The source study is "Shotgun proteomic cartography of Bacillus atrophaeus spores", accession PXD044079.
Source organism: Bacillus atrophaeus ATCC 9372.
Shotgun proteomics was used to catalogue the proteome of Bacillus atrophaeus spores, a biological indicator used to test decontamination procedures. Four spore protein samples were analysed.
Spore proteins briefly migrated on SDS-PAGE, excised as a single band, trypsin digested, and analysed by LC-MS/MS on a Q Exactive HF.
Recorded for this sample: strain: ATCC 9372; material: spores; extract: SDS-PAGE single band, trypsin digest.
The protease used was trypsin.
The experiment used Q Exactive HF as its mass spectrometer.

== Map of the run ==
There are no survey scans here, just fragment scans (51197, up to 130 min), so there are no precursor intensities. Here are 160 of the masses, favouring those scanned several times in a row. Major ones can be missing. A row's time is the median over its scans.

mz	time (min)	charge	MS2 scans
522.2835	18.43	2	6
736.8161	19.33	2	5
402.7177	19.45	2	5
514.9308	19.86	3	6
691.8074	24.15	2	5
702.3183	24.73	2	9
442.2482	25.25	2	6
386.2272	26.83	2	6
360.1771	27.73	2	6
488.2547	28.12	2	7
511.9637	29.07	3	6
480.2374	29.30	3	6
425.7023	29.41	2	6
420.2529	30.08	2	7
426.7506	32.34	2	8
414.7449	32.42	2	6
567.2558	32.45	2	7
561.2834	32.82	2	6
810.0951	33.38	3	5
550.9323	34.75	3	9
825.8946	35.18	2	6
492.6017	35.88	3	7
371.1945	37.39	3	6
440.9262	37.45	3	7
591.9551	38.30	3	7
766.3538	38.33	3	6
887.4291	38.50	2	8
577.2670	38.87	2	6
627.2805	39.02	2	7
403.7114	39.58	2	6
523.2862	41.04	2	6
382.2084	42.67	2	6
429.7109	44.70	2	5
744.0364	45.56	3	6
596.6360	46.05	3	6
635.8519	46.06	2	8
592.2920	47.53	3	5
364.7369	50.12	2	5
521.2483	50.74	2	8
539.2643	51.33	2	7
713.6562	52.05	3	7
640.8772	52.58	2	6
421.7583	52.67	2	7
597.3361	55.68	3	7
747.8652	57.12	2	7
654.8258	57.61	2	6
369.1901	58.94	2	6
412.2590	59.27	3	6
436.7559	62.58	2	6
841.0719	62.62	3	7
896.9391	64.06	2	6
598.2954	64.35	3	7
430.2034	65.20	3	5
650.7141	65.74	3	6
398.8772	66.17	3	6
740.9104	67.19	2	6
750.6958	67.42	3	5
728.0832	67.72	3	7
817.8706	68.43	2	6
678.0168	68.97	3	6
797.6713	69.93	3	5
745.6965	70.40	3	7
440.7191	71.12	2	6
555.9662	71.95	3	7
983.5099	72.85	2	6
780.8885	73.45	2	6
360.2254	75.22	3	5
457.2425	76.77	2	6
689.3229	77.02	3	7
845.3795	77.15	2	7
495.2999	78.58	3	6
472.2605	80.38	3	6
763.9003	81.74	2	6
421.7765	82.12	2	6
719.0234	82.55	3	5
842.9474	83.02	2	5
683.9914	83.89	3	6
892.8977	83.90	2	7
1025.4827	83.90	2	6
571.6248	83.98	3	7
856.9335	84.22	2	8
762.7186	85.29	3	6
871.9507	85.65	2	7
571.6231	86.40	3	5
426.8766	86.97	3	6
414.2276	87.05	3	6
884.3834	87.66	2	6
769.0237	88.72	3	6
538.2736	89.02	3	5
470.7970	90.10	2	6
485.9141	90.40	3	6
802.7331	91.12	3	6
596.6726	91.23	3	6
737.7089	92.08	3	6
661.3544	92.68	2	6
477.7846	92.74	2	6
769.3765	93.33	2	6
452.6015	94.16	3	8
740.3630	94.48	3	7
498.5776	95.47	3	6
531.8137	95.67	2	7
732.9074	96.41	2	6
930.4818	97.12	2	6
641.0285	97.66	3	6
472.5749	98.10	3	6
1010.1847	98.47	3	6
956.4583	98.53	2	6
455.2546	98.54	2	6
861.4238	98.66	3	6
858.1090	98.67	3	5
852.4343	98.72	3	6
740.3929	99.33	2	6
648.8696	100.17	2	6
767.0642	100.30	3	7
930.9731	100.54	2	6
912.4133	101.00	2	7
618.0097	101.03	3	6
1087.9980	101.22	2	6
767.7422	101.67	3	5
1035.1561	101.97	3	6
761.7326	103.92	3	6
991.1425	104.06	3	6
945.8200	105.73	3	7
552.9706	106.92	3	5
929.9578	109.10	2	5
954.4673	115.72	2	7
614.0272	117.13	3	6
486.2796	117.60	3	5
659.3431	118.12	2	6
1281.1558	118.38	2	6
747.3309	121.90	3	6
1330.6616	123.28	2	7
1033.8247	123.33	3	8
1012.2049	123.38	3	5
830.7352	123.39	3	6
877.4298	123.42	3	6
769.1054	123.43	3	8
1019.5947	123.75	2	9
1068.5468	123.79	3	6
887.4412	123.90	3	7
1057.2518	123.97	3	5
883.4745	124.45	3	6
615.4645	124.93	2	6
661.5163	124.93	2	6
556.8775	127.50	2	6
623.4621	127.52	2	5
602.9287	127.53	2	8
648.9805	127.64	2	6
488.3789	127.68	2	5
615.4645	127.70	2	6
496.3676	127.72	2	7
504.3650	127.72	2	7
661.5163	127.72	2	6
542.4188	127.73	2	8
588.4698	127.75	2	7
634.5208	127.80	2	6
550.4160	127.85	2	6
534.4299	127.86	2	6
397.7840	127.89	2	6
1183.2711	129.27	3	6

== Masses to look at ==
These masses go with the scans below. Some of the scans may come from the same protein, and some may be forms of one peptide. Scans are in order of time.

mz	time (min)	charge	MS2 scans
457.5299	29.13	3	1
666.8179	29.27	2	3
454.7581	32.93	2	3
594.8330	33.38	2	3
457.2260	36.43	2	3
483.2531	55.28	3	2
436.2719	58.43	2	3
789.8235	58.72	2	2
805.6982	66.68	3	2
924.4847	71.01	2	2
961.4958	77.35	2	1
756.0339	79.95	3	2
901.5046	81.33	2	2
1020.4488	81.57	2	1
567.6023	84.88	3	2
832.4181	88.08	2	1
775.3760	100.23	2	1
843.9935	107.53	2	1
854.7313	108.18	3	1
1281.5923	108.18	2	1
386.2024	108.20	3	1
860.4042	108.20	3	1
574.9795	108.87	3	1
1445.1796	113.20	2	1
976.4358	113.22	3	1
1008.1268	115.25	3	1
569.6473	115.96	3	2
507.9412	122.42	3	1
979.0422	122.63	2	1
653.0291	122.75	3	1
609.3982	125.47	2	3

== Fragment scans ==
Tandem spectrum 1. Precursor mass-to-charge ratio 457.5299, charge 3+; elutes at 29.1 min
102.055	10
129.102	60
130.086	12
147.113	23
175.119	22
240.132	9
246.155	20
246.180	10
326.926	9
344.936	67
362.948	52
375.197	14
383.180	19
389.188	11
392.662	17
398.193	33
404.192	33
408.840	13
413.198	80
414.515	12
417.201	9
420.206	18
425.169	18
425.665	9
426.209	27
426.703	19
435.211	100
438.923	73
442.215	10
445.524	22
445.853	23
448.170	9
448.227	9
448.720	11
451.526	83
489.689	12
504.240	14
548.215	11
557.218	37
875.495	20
Match: EKAEEIEEEAR and a calcium ion in place of two protons (+37.947 Da), position not fixed by the fragments (prob. 0.90)
From: Global transcriptional regulator CodY (codY, A0ABM5LW92)
Peak identities: y1 = 175.119, y2 = 246.155, y3 = 375.197, y4 = 504.240, y6++ = 392.662, y9++ = 557.218, y10+++ = 414.515, y9-H2O++ = 548.215, b2-H2O = 240.132, b7-H2O++ = 425.169, b8-H2O++ = 489.689, a1 = 102.055, parent-H2O+++ = 451.526

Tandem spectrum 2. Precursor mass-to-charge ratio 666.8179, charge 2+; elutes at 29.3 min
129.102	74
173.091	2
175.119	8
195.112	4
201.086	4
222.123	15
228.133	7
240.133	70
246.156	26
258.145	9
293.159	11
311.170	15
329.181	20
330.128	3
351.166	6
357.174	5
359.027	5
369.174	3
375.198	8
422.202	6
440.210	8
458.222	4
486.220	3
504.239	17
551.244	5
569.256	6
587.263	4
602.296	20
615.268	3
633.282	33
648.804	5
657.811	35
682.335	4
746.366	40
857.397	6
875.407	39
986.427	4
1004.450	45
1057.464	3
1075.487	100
Against scan 1, this peptide measures about 37.95 Da lighter. Recurring here: scan 1's y1, y2, y3 and y4.
Match: EKAEEIEEEAR (prob. 0.99)
From: Global transcriptional regulator CodY (codY, A0ABM5LW92)
Peak identities: y1 = 175.119, y2 = 246.156, y3 = 375.198, y4 = 504.239, y5 = 633.282, y6 = 746.366, y7 = 875.407, y8 = 1004.450, y9 = 1075.487, y10++ = 602.296, b2 = 258.145, b3 = 329.181, b4 = 458.222, b5 = 587.263, y5-H2O = 615.268, y7-H2O = 857.397, b2-H2O = 240.133, b3-H2O = 311.170, b4-H2O = 440.210, b5-H2O = 569.256, b6-H2O = 682.335, parent-H2O++ = 657.811, int(AE-CO) = 173.091, int(AE) = 201.086, int(AEE) = 330.128

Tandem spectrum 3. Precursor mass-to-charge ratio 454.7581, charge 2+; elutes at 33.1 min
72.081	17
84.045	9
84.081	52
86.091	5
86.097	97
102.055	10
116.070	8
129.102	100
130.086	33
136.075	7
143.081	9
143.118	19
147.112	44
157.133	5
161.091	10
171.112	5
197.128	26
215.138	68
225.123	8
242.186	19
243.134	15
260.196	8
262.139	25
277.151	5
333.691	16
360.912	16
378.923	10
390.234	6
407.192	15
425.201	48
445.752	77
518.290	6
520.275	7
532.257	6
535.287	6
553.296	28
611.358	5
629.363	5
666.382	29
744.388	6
Match: ELLKYDK (prob. 0.95)
From: serine-type D-Ala-D-Ala carboxypeptidase (BATR1942_10020, A0ABM5LYH5)
Peak identities: y1 = 147.112, y2 = 262.139, y3 = 425.201, y4 = 553.296, y4++ = 277.151, y5 = 666.382, y5++ = 333.691, y6++ = 390.234, b2 = 243.134, y1-H2O = 129.102, y1-NH3 = 130.086, y3-H2O = 407.192, y4-H2O = 535.287, b2-H2O = 225.123, b5-H2O = 629.363, b6-H2O = 744.388, a1 = 102.055, a2 = 215.138, parent-H2O++ = 445.752, int(LK) = 242.186, int(LKYD) = 520.275, imm(E-H2O) = 84.045, imm(K-NH3) = 84.081, imm(L/I) = 86.097, imm(Y) = 136.075

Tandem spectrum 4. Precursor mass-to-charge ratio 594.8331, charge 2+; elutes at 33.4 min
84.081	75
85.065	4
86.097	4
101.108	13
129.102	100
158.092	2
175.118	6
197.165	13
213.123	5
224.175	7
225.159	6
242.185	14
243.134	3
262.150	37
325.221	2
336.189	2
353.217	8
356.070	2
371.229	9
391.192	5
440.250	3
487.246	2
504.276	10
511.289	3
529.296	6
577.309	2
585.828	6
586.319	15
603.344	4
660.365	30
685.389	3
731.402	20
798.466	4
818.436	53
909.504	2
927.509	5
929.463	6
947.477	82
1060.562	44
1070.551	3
Match: KLESAGVIESR (prob. 0.99)
From: Global transcriptional regulator CodY (codY, A0ABM5LW92)
Peak identities: y1 = 175.118, y2 = 262.150, y3 = 391.192, y4 = 504.276, y5 = 603.344, y6 = 660.365, y7 = 731.402, y8 = 818.436, y9 = 947.477, y10 = 1060.562, b2 = 242.185, b3 = 371.229, b5 = 529.296, b6 = 586.319, b7 = 685.389, b8 = 798.466, b9 = 927.509, y1-NH3 = 158.092, y4-NH3 = 487.246, y9-H2O = 929.463, b2-H2O = 224.175, b2-NH3 = 225.159, b3-H2O = 353.217, b4-H2O = 440.250, b5-H2O = 511.289, b9-H2O = 909.504, a1 = 101.108, parent-H2O++ = 585.828, int(LE) = 243.134, imm(K-NH3) = 84.081, imm(L/I) = 86.097

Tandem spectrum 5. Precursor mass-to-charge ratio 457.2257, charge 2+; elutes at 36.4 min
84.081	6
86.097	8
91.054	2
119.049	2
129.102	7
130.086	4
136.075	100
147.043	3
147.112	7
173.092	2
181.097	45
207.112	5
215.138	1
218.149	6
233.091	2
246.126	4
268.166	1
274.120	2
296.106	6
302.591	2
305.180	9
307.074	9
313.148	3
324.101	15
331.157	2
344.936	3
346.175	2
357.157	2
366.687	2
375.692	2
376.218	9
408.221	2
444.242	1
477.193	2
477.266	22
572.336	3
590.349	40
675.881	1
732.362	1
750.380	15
Match: YC(+57.02)LTASAK (prob. 0.99)
From: serine-type D-Ala-D-Ala carboxypeptidase (BATR1942_10020, A0ABM5LYH5)
Peak identities: y1 = 147.112, y2 = 218.149, y3 = 305.180, y4 = 376.218, y5 = 477.266, y6 = 590.349, y7 = 750.380, y7++ = 375.692, b2 = 324.101, y1-H2O = 129.102, y1-NH3 = 130.086, y6-H2O = 572.336, y7-H2O = 732.362, y7-H2O++ = 366.687, a2 = 296.106, int(TA) = 173.092, int(LT) = 215.138, int(C(+57.02)L-CO) = 246.126, int(C(+57.02)L) = 274.120, imm(K-NH3) = 84.081, imm(L/I) = 86.097, imm(Y) = 136.075

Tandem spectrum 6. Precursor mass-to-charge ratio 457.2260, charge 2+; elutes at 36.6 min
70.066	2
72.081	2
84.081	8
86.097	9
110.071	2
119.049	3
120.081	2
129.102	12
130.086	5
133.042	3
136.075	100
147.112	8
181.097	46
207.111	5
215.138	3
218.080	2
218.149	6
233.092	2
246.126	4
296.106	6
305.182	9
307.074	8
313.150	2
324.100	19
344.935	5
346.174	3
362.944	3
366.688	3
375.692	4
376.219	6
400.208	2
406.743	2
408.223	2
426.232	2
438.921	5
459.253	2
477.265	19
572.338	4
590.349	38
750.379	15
Same precursor as scan 5 and at about the same time. Shared peaks include that scan's y1, y2, y3, y4, y5, y6, y7 and y7++.
Match: YC(+57.02)LTASAK (prob. 0.99)
From: serine-type D-Ala-D-Ala carboxypeptidase (BATR1942_10020, A0ABM5LYH5)
Peak identities: y1 = 147.112, y2 = 218.149, y3 = 305.182, y4 = 376.219, y5 = 477.265, y6 = 590.349, y7 = 750.379, y7++ = 375.692, b2 = 324.100, y1-H2O = 129.102, y1-NH3 = 130.086, y5-H2O = 459.253, y6-H2O = 572.338, y7-H2O++ = 366.688, a2 = 296.106, int(LT) = 215.138, imm(K-NH3) = 84.081, imm(L/I) = 86.097, imm(C(cam)) = 133.042, imm(Y) = 136.075

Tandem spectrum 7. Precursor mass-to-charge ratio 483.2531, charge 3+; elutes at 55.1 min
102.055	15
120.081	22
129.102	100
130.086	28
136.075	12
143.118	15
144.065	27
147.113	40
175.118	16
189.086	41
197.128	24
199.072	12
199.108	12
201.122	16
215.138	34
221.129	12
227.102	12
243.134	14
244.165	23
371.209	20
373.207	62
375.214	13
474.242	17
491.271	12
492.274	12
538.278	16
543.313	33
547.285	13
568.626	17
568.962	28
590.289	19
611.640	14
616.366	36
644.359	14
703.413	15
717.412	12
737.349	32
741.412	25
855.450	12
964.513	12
Match: DTTFKNPTGLPEK (prob. 0.99)
From: serine-type D-Ala-D-Ala carboxypeptidase (BATR1942_10020, A0ABM5LYH5)
Peak identities: y1 = 147.113, y3 = 373.207, y5 = 543.313, y6 = 644.359, y7 = 741.412, y7++ = 371.209, y8 = 855.450, y9++ = 492.274, b10++ = 538.278, y1-H2O = 129.102, y1-NH3 = 130.086, b2-H2O = 199.072, a2 = 189.086, imm(E) = 102.055, imm(F) = 120.081

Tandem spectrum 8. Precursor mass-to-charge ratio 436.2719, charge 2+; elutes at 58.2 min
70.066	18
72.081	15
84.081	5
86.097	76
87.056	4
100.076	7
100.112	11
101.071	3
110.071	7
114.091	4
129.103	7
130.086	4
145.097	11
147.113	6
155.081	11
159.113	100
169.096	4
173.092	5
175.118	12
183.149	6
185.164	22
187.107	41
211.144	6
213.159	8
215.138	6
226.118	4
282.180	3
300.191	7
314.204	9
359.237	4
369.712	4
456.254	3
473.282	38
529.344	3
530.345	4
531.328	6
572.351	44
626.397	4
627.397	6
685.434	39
Match: SVIVNALR (prob. 0.99)
From: Global transcriptional regulator CodY (codY, A0ABM5LW92)
Peak identities: y1 = 175.118, y3 = 359.237, y4 = 473.282, y5 = 572.351, y6 = 685.434, b2 = 187.107, b3 = 300.191, y4-NH3 = 456.254, b2-H2O = 169.096, b3-H2O = 282.180, a2 = 159.113, int(VI-CO) = 185.164, int(VI) = 213.159, imm(V) = 72.081, imm(L/I) = 86.097, imm(N) = 87.056

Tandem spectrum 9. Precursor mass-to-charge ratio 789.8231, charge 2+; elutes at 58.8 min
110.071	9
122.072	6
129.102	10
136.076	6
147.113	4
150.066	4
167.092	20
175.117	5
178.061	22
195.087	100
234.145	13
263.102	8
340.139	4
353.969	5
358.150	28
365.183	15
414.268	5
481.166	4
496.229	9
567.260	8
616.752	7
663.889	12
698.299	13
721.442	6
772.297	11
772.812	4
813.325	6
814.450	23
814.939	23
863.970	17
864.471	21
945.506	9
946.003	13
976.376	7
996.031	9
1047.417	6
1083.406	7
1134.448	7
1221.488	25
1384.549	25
Match: GHYSSAYDMAMMSK (prob. 0.99)
From: serine-type D-Ala-D-Ala carboxypeptidase (BATR1942_10020, A0ABM5LYH5)
Peak identities: y1 = 147.113, y2 = 234.145, y3 = 365.183, y4 = 496.229, y5 = 567.260, y6 = 698.299, y7 = 813.325, y8 = 976.376, y9 = 1047.417, y10 = 1134.448, y11 = 1221.488, y12 = 1384.549, b2 = 195.087, b3 = 358.150, b10 = 1083.406, y1-H2O = 129.102, b3-H2O = 340.139, a2 = 167.092, imm(H) = 110.071, imm(Y) = 136.076

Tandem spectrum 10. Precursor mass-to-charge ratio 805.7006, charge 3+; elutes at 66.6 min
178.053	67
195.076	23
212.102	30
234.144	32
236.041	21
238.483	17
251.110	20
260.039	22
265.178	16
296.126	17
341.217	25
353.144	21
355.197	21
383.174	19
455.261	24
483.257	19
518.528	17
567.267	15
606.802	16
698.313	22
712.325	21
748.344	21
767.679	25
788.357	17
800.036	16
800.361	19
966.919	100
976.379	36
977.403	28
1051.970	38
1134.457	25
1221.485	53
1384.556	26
Compared with scan 9, this peptide measures about 836.45 Da heavier. Recurring here: that scan's y2, y5, y6, y8, y10, y11 and y12.
Match: NPTGLPEKGHYSSAYDMAMMSK (prob. 0.90)
From: serine-type D-Ala-D-Ala carboxypeptidase (BATR1942_10020, A0ABM5LYH5)
Peak identities: y2 = 234.144, y5 = 567.267, y6 = 698.313, y8 = 976.379, y10 = 1134.457, y11 = 1221.485, y12 = 1384.556, y17++ = 966.919, y19++ = 1051.970, y21+++ = 767.679, b2 = 212.102, b5 = 483.257, b2-NH3 = 195.076, b3-NH3 = 296.126, b4-NH3 = 353.144, a5 = 455.261, parent-NH3+++ = 800.036, int(PEK) = 355.197

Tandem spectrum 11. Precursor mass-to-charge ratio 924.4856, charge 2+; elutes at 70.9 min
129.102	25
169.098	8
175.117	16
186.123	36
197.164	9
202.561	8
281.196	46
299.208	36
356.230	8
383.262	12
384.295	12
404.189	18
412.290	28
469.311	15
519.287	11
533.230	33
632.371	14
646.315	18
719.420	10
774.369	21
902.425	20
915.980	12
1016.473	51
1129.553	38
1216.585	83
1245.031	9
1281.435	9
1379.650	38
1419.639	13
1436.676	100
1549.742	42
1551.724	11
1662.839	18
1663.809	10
Match: GKLLGYSINQQIENDR (prob. 0.99)
From: Global transcriptional regulator CodY (codY, A0ABM5LW92)
Peak identities: y1 = 175.117, y3 = 404.189, y4 = 533.230, y5 = 646.315, y6 = 774.369, y7 = 902.425, y8 = 1016.473, y9 = 1129.553, y10 = 1216.585, y11 = 1379.650, y12 = 1436.676, y13 = 1549.742, y14 = 1662.839, b2 = 186.123, b3 = 299.208, b4 = 412.290, b5 = 469.311, b6 = 632.371, y12-NH3 = 1419.639, b2-NH3 = 169.098, b3-H2O = 281.196, a4 = 384.295, parent-NH3++ = 915.980

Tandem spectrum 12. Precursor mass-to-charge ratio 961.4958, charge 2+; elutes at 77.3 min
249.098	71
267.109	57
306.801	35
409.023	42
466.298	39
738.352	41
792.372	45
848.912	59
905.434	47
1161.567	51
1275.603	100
Match: LLGYSINQQIENDRMK (prob. 0.90)
From: Global transcriptional regulator CodY (codY, A0ABM5LW92)
Peak identities: y6 = 792.372, y7 = 905.434, y9 = 1161.567, y10 = 1275.603

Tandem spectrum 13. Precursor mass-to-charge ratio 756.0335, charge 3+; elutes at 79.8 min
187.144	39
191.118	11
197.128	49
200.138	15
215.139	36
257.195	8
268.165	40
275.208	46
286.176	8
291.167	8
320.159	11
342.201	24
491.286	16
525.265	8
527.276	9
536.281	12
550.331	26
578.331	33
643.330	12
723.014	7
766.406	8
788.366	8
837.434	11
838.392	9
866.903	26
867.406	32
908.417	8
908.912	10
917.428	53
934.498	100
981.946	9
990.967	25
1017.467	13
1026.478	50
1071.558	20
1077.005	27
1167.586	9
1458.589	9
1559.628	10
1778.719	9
Match: ITAFTGTYEDYLREDTDKK (prob. 0.99)
From: serine-type D-Ala-D-Ala carboxypeptidase (BATR1942_10020, A0ABM5LYH5)
Peak identities: y2 = 275.208, y4 = 491.286, y13++ = 838.392, y14++ = 866.903, y15++ = 917.428, y16++ = 990.967, y17++ = 1026.478, y18++ = 1077.005, b2 = 215.139, b3 = 286.176, y2-H2O = 257.195, y15-H2O++ = 908.417, y15-NH3++ = 908.912, y17-H2O++ = 1017.467, b2-H2O = 197.128, b3-H2O = 268.165, a2 = 187.144, int(TAF) = 320.159, y14++ isotope = 867.406
Further peaks fit a co-eluting peptide: LLDVHPAGAISFSGK (2+, m/z 756.41): y3 = 291.167, b3 = 342.201, y5 = 525.265, b5 = 578.331, y8 = 766.406, y10 = 934.498, y11 = 1071.558

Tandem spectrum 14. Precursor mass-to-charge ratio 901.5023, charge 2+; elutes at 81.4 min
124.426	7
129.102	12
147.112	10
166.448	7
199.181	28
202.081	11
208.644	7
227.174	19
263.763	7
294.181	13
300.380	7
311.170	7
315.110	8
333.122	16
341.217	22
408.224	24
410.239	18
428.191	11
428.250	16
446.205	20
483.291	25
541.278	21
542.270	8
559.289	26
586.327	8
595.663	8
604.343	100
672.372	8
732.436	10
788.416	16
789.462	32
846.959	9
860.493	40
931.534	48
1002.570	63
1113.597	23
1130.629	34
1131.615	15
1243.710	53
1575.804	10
Match: IINSMLQAAAGKPVNFK (prob. 0.99)
From: Global transcriptional regulator CodY (codY, A0ABM5LW92)
Peak identities: y1 = 147.112, y2 = 294.181, y3 = 408.224, y5 = 604.343, y6 = 732.436, y7 = 789.462, y8 = 860.493, y9 = 931.534, y10 = 1002.570, y11 = 1130.629, y12 = 1243.710, y15++ = 788.416, b2 = 227.174, b3 = 341.217, b4 = 428.250, b5 = 559.289, b6 = 672.372, y1-H2O = 129.102, y11-NH3 = 1113.597, b4-H2O = 410.239, b5-H2O = 541.278, a2 = 199.181, int(NS) = 202.081, int(PVN) = 311.170, int(NSM-H2O) = 315.110, int(NSM) = 333.122, int(INSM) = 446.205

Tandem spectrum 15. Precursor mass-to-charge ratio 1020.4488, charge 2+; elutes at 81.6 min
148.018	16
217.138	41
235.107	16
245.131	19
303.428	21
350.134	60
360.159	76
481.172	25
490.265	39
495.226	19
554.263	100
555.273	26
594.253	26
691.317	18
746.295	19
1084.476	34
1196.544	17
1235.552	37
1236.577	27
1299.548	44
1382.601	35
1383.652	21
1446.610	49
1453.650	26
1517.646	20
Match: MLDYAFSQYETHPM(+15.99)YK (prob. 0.99)
From: serine-type D-Ala-D-Ala carboxypeptidase (BATR1942_10020, A0ABM5LYH5)
Peak identities: y4 = 554.263, y5 = 691.317, y8 = 1084.476, y10 = 1299.548, y11 = 1446.610, y12 = 1517.646, b2 = 245.131, b3 = 360.159, b5 = 594.253, y4-CH4SO = 490.265, y10-CH4SO = 1235.552, a2 = 217.138, int(YA) = 235.107, int(DYA) = 350.134

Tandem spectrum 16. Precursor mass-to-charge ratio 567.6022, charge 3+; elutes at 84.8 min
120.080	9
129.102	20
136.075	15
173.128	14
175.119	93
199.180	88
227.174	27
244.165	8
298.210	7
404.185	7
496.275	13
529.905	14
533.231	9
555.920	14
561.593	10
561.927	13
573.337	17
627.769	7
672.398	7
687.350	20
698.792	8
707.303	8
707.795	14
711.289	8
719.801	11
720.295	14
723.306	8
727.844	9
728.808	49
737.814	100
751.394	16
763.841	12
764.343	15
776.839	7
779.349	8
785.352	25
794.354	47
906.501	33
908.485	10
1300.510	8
Match: LLGYSINQQIENDR with a calcium ion in place of two protons (+37.947 Da); the site is not settled (prob. 0.35); alternatively other (prob. 0.65)
From: Global transcriptional regulator CodY (codY, A0ABM5LW92), if the peptide is right
Peak identities: y1 = 175.119, y3 = 404.185, y10++ = 627.769, y12++ = 737.814, y13++ = 794.354, y13+++ = 529.905, b2 = 227.174, y12-H2O++ = 728.808, y13-H2O++ = 785.352, a2 = 199.180, parent-H2O+++ = 561.593, parent-NH3+++ = 561.927, imm(Y) = 136.075

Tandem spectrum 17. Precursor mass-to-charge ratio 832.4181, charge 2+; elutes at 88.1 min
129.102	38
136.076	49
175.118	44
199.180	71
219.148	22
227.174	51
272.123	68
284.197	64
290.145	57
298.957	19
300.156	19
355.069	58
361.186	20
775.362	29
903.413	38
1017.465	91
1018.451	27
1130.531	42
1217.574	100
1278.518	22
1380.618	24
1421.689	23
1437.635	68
Match: LLGYSINQQIEN(+0.98)DR (prob. 0.95)
From: Global transcriptional regulator CodY (codY, A0ABM5LW92)
Peak identities: y1 = 175.118, y2 = 290.145, y6 = 775.362, y7 = 903.413, y8 = 1017.465, y9 = 1130.531, y10 = 1217.574, y11 = 1380.618, y12 = 1437.635, b2 = 227.174, b3 = 284.197, a2 = 199.180, imm(Y) = 136.076

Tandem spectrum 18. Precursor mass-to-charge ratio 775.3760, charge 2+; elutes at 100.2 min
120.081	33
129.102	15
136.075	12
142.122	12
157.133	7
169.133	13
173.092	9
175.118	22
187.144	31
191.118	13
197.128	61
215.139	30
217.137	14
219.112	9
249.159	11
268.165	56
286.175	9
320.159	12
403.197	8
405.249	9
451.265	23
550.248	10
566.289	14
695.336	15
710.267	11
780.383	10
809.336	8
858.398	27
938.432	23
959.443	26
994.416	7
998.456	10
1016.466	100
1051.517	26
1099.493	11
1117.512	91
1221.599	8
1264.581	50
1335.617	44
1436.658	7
Match: ITAFTGTYEDYLR (prob. 0.90)
From: serine-type D-Ala-D-Ala carboxypeptidase (BATR1942_10020, A0ABM5LYH5)
Peak identities: y1 = 175.118, y3 = 451.265, y4 = 566.289, y5 = 695.336, y6 = 858.398, y7 = 959.443, y8 = 1016.466, y9 = 1117.512, y10 = 1264.581, y11 = 1335.617, y12 = 1436.658, b2 = 215.139, b3 = 286.175, b10 = 1099.493, y8-H2O = 998.456, b2-H2O = 197.128, b3-H2O = 268.165, a2 = 187.144, int(TA) = 173.092, int(AF-CO) = 191.118, int(AF) = 219.112, int(TAF) = 320.159, imm(F) = 120.081, imm(Y) = 136.075

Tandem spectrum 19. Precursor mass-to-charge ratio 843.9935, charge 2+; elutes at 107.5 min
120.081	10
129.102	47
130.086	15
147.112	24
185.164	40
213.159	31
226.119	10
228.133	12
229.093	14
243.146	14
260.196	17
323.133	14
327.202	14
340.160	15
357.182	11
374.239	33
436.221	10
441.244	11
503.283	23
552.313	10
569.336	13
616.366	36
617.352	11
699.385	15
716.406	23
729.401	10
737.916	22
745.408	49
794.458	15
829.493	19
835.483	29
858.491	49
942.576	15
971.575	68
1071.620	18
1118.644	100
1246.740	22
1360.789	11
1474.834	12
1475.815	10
Match: VLNNKFLIELENLK (prob. 0.99)
From: Global transcriptional regulator CodY (codY, A0ABM5LW92)
Peak identities: y1 = 147.112, y2 = 260.196, y3 = 374.239, y4 = 503.283, y5 = 616.366, y6 = 745.408, y7 = 858.491, y8 = 971.575, y9 = 1118.644, y10 = 1246.740, y11 = 1360.789, y12 = 1474.834, y12++ = 737.916, y13++ = 794.458, b2 = 213.159, b3 = 327.202, b4 = 441.244, b5 = 569.336, b6 = 716.406, b7 = 829.493, b8 = 942.576, b9 = 1071.620, y1-H2O = 129.102, y1-NH3 = 130.086, y12-NH3++ = 729.401, b5-NH3 = 552.313, b6-NH3 = 699.385, a2 = 185.164, parent-NH3++ = 835.483, int(LN) = 228.133, int(NN) = 229.093, int(NK) = 243.146, imm(F) = 120.081

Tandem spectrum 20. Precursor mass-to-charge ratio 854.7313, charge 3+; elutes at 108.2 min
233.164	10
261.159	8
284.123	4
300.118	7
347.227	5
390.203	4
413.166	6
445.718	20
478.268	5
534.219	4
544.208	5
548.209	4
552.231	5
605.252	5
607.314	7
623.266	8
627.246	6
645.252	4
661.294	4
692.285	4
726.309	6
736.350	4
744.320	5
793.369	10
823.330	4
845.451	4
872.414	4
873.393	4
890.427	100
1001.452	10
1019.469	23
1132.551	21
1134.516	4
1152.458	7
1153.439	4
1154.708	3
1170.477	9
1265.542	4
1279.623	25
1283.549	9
Match: TSEYAASMGGSQIFLEPGEEMTVK (prob. 0.99)
From: serine-type D-Ala-D-Ala carboxypeptidase (BATR1942_10020, A0ABM5LYH5)
Peak identities: y3 = 347.227, y4 = 478.268, y5 = 607.314, y6 = 736.350, y7 = 793.369, y8 = 890.427, y8++ = 445.718, y9 = 1019.469, y10 = 1132.551, y11 = 1279.623, b5 = 552.231, b6 = 623.266, b12 = 1170.477, b13 = 1283.549, y8-H2O = 872.414, y8-NH3 = 873.393, y9-H2O = 1001.452, b3-H2O = 300.118, b5-H2O = 534.219, b6-H2O = 605.252, b7-H2O = 692.285, b8-H2O = 823.330, b12-H2O = 1152.458, b12-NH3 = 1153.439, b13-H2O = 1265.542, int(IF-CO) = 233.164, int(IF) = 261.159, int(EPG) = 284.123, int(FLE) = 390.203, int(EPGE) = 413.166, int(PGEEM) = 544.208, int(PGEEMT) = 645.252

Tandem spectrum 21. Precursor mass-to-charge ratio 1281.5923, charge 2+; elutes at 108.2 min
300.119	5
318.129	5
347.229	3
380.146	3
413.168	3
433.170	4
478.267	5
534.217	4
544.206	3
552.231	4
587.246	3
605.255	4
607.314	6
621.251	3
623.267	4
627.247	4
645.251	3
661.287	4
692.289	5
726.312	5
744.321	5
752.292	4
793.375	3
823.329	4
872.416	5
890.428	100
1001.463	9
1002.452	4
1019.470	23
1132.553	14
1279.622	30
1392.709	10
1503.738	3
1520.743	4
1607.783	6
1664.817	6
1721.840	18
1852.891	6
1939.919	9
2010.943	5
Same neutral mass as scan 20, at another charge and at about the same time. Shared peaks include that scan's y3, y4, y5, y7, y8, y9, y10 and y11.
Match: TSEYAASMGGSQIFLEPGEEMTVK (prob. 0.99)
From: serine-type D-Ala-D-Ala carboxypeptidase (BATR1942_10020, A0ABM5LYH5)
Peak identities: y3 = 347.229, y4 = 478.267, y5 = 607.314, y7 = 793.375, y8 = 890.428, y9 = 1019.470, y10 = 1132.553, y11 = 1279.622, y12 = 1392.709, y14 = 1607.783, y15 = 1664.817, y16 = 1721.840, y17 = 1852.891, y18 = 1939.919, y19 = 2010.943, b3 = 318.129, b5 = 552.231, b6 = 623.267, y8-H2O = 872.416, y9-H2O = 1001.463, y9-NH3 = 1002.452, y13-NH3 = 1503.738, b3-H2O = 300.119, b5-H2O = 534.217, b6-H2O = 605.255, b7-H2O = 692.289, b8-H2O = 823.329, int(SEY) = 380.146, int(EPGE) = 413.168, int(PGEEM) = 544.206, int(PGEEMT) = 645.251

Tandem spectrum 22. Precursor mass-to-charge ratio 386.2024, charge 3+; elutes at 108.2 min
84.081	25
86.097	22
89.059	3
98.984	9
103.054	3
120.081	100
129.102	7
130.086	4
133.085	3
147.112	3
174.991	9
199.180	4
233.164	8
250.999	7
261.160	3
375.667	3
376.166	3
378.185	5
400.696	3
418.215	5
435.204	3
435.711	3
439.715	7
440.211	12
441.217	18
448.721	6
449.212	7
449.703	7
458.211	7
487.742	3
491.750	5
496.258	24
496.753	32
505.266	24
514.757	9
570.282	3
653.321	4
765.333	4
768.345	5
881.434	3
Match: not identified

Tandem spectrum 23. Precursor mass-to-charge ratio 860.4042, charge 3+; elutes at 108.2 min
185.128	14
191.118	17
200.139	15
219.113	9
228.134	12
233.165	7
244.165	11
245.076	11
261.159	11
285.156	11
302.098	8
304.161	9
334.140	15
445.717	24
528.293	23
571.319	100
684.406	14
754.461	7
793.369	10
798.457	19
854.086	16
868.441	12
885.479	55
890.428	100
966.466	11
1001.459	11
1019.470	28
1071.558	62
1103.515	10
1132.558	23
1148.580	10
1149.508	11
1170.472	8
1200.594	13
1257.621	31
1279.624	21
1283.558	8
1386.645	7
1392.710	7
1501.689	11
Match: TSEYAASM(+15.99)GGSQIFLEPGEEMTVK isolated at M+1 (prob. 0.90)
From: serine-type D-Ala-D-Ala carboxypeptidase (BATR1942_10020, A0ABM5LYH5)
Peak identities: y5++ = 304.161, y7 = 793.369, y8 = 890.428, y8++ = 445.717, y9 = 1019.470, y10 = 1132.558, y11 = 1279.624, y12 = 1392.710, y9-H2O = 1001.459

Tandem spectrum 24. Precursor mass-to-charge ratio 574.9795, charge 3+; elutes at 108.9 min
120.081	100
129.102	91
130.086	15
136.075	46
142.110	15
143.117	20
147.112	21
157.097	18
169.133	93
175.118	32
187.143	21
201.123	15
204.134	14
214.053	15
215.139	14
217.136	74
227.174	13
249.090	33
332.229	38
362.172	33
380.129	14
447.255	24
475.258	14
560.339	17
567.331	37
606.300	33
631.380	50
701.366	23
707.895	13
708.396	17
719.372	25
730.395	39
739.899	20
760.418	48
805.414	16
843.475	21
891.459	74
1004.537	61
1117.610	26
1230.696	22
Match: IMTM(+15.99)LLIMEALDKGK (prob. 0.90); alternatively IM(+15.99)TMLLIMEALDKGK (prob. 0.10)
The fragments leave the site open.
From: serine-type D-Ala-D-Ala carboxypeptidase (BATR1942_10020, A0ABM5LYH5)
Peak identities, assuming the first: y1 = 147.112, y2 = 204.134, y3 = 332.229, y4 = 447.255, y5 = 560.339, y6 = 631.380, y7 = 760.418, y8 = 891.459, y9 = 1004.537, y10 = 1117.610, y11 = 1230.696, y13++ = 739.899, y14++ = 805.414, b5 = 606.300, b6 = 719.372, y1-H2O = 129.102, y1-NH3 = 130.086, b6-H2O = 701.366, a2 = 217.136, int(LL) = 227.174, int(TM(+15.99)) = 249.090, int(TM(+15.99)L) = 362.172, int(MTM(+15.99)) = 380.129, int(TM(+15.99)LL) = 475.258

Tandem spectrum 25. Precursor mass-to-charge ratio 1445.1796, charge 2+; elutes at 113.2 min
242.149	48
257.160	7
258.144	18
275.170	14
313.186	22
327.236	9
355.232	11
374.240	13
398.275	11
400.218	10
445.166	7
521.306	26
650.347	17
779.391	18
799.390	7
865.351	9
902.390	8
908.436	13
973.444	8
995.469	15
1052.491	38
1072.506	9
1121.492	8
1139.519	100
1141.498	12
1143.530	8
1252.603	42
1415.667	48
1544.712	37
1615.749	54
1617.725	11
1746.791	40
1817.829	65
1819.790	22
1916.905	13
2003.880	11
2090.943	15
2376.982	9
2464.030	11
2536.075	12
Match: GIAIASGNDSSVAMAEYISGSEEEFVQK (prob. 0.99)
From: serine-type D-Ala-D-Ala carboxypeptidase (BATR1942_10020, A0ABM5LYH5)
Peak identities: y2 = 275.170, y3 = 374.240, y4 = 521.306, y5 = 650.347, y6 = 779.391, y7 = 908.436, y8 = 995.469, y9 = 1052.491, y10 = 1139.519, y11 = 1252.603, y12 = 1415.667, y13 = 1544.712, y14 = 1615.749, y15 = 1746.791, y16 = 1817.829, y17 = 1916.905, y19 = 2090.943, b3 = 242.149, b4 = 355.232, b9 = 799.390, b11 = 973.444, b12 = 1072.506, y2-H2O = 257.160, y2-NH3 = 258.144, y10-H2O = 1121.492, a4 = 327.236

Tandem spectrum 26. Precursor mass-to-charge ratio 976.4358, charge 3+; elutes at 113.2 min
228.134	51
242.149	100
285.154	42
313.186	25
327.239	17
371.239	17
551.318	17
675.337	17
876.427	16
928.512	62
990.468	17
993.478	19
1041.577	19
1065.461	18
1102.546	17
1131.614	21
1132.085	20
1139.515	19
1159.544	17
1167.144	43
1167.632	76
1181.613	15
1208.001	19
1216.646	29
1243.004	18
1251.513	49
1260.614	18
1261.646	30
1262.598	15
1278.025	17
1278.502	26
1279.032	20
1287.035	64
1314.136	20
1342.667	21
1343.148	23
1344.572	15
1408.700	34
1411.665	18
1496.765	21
Match: GIAIASGNDSSVAMAEYISGSEEEFVQK, carrying a calcium ion in place of two protons (+37.947 Da) at an undetermined site (prob. 0.40); alternatively other (prob. 0.60)
From: serine-type D-Ala-D-Ala carboxypeptidase (BATR1942_10020, A0ABM5LYH5), if the peptide is right
Peak identities: y10 = 1139.515, y22++ = 1208.001, y23++ = 1251.513, y24++ = 1287.035, b3 = 242.149, y23-NH3++ = 1243.004, y24-H2O++ = 1278.025

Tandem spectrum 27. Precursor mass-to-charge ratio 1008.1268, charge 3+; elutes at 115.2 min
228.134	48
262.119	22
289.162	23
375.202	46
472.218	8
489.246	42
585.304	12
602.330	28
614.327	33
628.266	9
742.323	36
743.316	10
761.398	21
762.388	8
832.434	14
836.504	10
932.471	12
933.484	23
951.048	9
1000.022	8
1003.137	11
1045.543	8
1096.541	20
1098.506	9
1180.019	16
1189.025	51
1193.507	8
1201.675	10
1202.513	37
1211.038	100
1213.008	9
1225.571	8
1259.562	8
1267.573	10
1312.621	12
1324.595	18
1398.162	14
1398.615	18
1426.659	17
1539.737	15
Match: NLFNIPETSSNLDINSEYTAFPVENR and a calcium ion in place of two protons (+37.947 Da), position not fixed by the fragments (prob. 0.90)
From: Global transcriptional regulator CodY (codY, A0ABM5LW92)
Peak identities: y2 = 289.162, y5 = 614.327, y6 = 761.398, y7 = 832.434, y8 = 933.484, y9 = 1096.541, y11 = 1312.621, y12 = 1426.659, y13 = 1539.737, y21++ = 1211.038, y22++ = 1267.573, y23++ = 1324.595, b2 = 228.134, b3 = 375.202, b4 = 489.246, b5 = 602.330, y21-NH3++ = 1202.513, b4-NH3 = 472.218, b5-NH3 = 585.304, int(FN) = 262.119

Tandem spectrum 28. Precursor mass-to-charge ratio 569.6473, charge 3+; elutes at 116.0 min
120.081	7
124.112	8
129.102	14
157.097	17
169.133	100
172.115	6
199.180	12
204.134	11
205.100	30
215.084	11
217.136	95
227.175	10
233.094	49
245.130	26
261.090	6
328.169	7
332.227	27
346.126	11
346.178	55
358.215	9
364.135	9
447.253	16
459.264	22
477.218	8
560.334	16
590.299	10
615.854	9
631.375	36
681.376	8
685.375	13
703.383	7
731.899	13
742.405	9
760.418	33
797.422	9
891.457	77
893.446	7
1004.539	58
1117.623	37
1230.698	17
Relative to scan 24, the neutral mass is about 16.00 Da lighter. The peaks in common include that scan's y4, y5, y6, y7, y8, y9, y10 and y11. Moved by the same mass, divided by the ion's charge: that scan's b5 to 590.299, b6 to 703.383, y13++ to 731.899, y14++ to 797.422.
Match: IMTMLLIMEALDKGK (prob. 0.99)
From: serine-type D-Ala-D-Ala carboxypeptidase (BATR1942_10020, A0ABM5LYH5)
Peak identities: y2 = 204.134, y3 = 332.227, y4 = 447.253, y5 = 560.334, y6 = 631.375, y7 = 760.418, y8 = 891.457, y9 = 1004.539, y10 = 1117.623, y11 = 1230.698, y11++ = 615.854, y12++ = 681.376, y13++ = 731.899, y14++ = 797.422, b2 = 245.130, b3 = 346.178, b4 = 477.218, b5 = 590.299, b6 = 703.383, y1-H2O = 129.102, y7-H2O = 742.405, b3-H2O = 328.169, b6-H2O = 685.375, a2 = 217.136, int(LL-CO) = 199.180, int(MT-CO) = 205.100, int(MT-H2O) = 215.084, int(LL) = 227.175, int(MT) = 233.094, int(ME) = 261.090, int(MTM-H2O) = 346.126, int(MLL) = 358.215, int(MTM) = 364.135, int(TMLL) = 459.264

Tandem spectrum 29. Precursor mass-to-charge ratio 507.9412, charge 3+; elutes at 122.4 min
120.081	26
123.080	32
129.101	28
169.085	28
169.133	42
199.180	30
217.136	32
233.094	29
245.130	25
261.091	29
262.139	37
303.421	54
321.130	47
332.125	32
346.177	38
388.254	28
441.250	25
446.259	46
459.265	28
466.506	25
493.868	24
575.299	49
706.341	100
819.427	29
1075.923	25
Against scan 28, the neutral mass is about 185.12 Da lighter. Shared peaks include scan 28's b2 and b3. Moved by the same mass: scan 28's y4 to 262.139 (y2 here), y6 to 446.259 (y4 here), y7 to 575.299 (y5 here), y8 to 706.341 (y6 here), y9 to 819.427 (y7 here).
Match: IMTMLLIMEALDK (prob. 0.98)
From: serine-type D-Ala-D-Ala carboxypeptidase (BATR1942_10020, A0ABM5LYH5)
Peak identities: y2 = 262.139, y4 = 446.259, y5 = 575.299, y6 = 706.341, y7 = 819.427, b2 = 245.130, b3 = 346.177, y1-H2O = 129.101, a2 = 217.136, int(MT) = 233.094, int(ME) = 261.091, int(MEA) = 332.125, int(TMLL) = 459.265

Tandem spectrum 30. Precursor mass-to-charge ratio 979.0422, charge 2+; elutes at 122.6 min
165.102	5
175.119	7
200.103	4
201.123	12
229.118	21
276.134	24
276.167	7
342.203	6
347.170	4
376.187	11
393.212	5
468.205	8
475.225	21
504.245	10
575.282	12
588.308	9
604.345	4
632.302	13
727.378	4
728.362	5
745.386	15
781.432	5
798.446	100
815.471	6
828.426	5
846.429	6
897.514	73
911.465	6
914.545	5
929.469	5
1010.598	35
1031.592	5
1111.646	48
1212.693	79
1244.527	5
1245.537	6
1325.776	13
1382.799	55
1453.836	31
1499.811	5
Match: DLFQAGLTTIVPIIGGGER (prob. 0.99)
From: Global transcriptional regulator CodY (codY, A0ABM5LW92)
Peak identities: y1 = 175.119, y5 = 475.225, y6 = 588.308, y8 = 798.446, y9 = 897.514, y10 = 1010.598, y11 = 1111.646, y12 = 1212.693, y13 = 1325.776, y14 = 1382.799, y15 = 1453.836, b2 = 229.118, b3 = 376.187, b4 = 504.245, b5 = 575.282, b6 = 632.302, b7 = 745.386, b8 = 846.429, b7-H2O = 727.378, b7-NH3 = 728.362, b8-H2O = 828.426, b9-H2O = 929.469, a2 = 201.123, int(QA) = 200.103, int(FQ) = 276.134, int(FQA) = 347.170

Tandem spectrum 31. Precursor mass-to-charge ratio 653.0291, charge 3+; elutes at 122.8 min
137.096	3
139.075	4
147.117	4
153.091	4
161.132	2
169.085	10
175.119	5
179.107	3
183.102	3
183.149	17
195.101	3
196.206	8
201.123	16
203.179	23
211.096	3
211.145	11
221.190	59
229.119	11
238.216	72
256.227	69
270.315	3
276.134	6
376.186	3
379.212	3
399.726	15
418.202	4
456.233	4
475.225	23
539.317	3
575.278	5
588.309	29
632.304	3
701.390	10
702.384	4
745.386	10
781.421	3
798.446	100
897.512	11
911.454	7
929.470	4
Same neutral mass as scan 30, at another charge and at about the same time. The peaks in common include scan 30's b5, b6, b7, y1, y5, y6, y8 and y9.
Match: DLFQAGLTTIVPIIGGGER (prob. 0.99)
From: Global transcriptional regulator CodY (codY, A0ABM5LW92)
Peak identities: y1 = 175.119, y4 = 418.202, y5 = 475.225, y6 = 588.309, y7 = 701.390, y8 = 798.446, y8++ = 399.726, y9 = 897.512, b2 = 229.119, b3 = 376.186, b5 = 575.278, b6 = 632.304, b7 = 745.386, y8-NH3 = 781.421, b9-H2O = 929.470, a2 = 201.123, int(PI-CO) = 183.149, int(PI) = 211.145, int(FQ) = 276.134

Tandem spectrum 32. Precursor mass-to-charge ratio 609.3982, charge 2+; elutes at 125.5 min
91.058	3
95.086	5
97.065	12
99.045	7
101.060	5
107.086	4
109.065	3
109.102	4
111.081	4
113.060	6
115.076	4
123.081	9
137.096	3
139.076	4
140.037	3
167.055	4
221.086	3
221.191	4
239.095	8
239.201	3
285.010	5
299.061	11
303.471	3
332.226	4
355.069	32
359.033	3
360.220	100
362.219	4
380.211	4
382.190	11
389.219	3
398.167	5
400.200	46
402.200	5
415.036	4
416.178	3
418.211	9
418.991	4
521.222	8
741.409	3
Match: unidentified

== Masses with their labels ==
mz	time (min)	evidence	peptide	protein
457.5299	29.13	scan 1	EKAEEIEEEAR with a calcium ion in place of two protons (+37.947 Da) (unlocalised)	codY
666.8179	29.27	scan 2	EKAEEIEEEAR	codY
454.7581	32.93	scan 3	ELLKYDK	serine-type D-Ala-D-Ala carboxypeptidase (A0ABM5LYH5)
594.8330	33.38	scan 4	KLESAGVIESR	codY
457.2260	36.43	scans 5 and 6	YC(+57.02)LTASAK	serine-type D-Ala-D-Ala carboxypeptidase (A0ABM5LYH5)
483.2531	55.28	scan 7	DTTFKNPTGLPEK	serine-type D-Ala-D-Ala carboxypeptidase (A0ABM5LYH5)
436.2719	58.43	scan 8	SVIVNALR	codY
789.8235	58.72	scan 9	GHYSSAYDMAMMSK	serine-type D-Ala-D-Ala carboxypeptidase (A0ABM5LYH5)
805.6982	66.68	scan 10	NPTGLPEKGHYSSAYDMAMMSK	serine-type D-Ala-D-Ala carboxypeptidase (A0ABM5LYH5)
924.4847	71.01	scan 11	GKLLGYSINQQIENDR	codY
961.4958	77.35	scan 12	LLGYSINQQIENDRMK	codY
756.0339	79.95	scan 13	ITAFTGTYEDYLREDTDKK	serine-type D-Ala-D-Ala carboxypeptidase (A0ABM5LYH5)
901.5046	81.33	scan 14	IINSMLQAAAGKPVNFK	codY
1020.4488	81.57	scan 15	MLDYAFSQYETHPM(+15.99)YK	serine-type D-Ala-D-Ala carboxypeptidase (A0ABM5LYH5)
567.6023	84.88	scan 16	LLGYSINQQIENDR with a calcium ion in place of two protons (+37.947 Da); the site is not settled (only a guess)	codY, if the peptide is right
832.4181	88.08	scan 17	LLGYSINQQIEN(+0.98)DR	codY
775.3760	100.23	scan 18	ITAFTGTYEDYLR	serine-type D-Ala-D-Ala carboxypeptidase (A0ABM5LYH5)
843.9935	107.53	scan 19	VLNNKFLIELENLK	codY
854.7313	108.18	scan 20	TSEYAASMGGSQIFLEPGEEMTVK	serine-type D-Ala-D-Ala carboxypeptidase (A0ABM5LYH5)
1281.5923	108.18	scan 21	TSEYAASMGGSQIFLEPGEEMTVK	serine-type D-Ala-D-Ala carboxypeptidase (A0ABM5LYH5)
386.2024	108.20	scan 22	unlabelled	-
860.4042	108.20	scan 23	TSEYAASM(+15.99)GGSQIFLEPGEEMTVK isolated at M+1	serine-type D-Ala-D-Ala carboxypeptidase (A0ABM5LYH5)
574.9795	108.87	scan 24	IMTM(+15.99)LLIMEALDKGK (site uncertain)	serine-type D-Ala-D-Ala carboxypeptidase (A0ABM5LYH5)
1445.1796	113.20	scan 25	GIAIASGNDSSVAMAEYISGSEEEFVQK	serine-type D-Ala-D-Ala carboxypeptidase (A0ABM5LYH5)
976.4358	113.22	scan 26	GIAIASGNDSSVAMAEYISGSEEEFVQK with a calcium ion in place of two protons (+37.947 Da); the site is not settled (only a guess)	serine-type D-Ala-D-Ala carboxypeptidase (A0ABM5LYH5), if the peptide is right
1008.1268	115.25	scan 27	NLFNIPETSSNLDINSEYTAFPVENR + a calcium ion in place of two protons (+37.947 Da) (site open)	codY
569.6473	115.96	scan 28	IMTMLLIMEALDKGK	serine-type D-Ala-D-Ala carboxypeptidase (A0ABM5LYH5)
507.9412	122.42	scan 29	IMTMLLIMEALDK	serine-type D-Ala-D-Ala carboxypeptidase (A0ABM5LYH5)
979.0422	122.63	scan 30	DLFQAGLTTIVPIIGGGER	codY
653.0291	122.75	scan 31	DLFQAGLTTIVPIIGGGER	codY
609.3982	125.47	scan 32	unlabelled	-

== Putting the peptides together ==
- Scans 1, 2, 4, 8, 11, 12, 14, 17, 19, 27, 30 and 31: 10 peptides of Global transcriptional regulator CodY (codY, A0ABM5LW92). These scans cover residues 9-25, 46-63, 78-122, 157-167, 215-233 and 244-257 of its 259 residues. Scan 16 may belong here too.
- Scans 3, 5, 6, 7, 9, 10, 13, 15, 18, 20, 21, 23, 24, 25, 28 and 29: 12 peptides of serine-type D-Ala-D-Ala carboxypeptidase (BATR1942_10020, A0ABM5LYH5). These scans cover residues 68-82, 91-114, 119-146, 158-210, 239-246 and 272-287 of its 389 residues. Scan 26 may belong here too.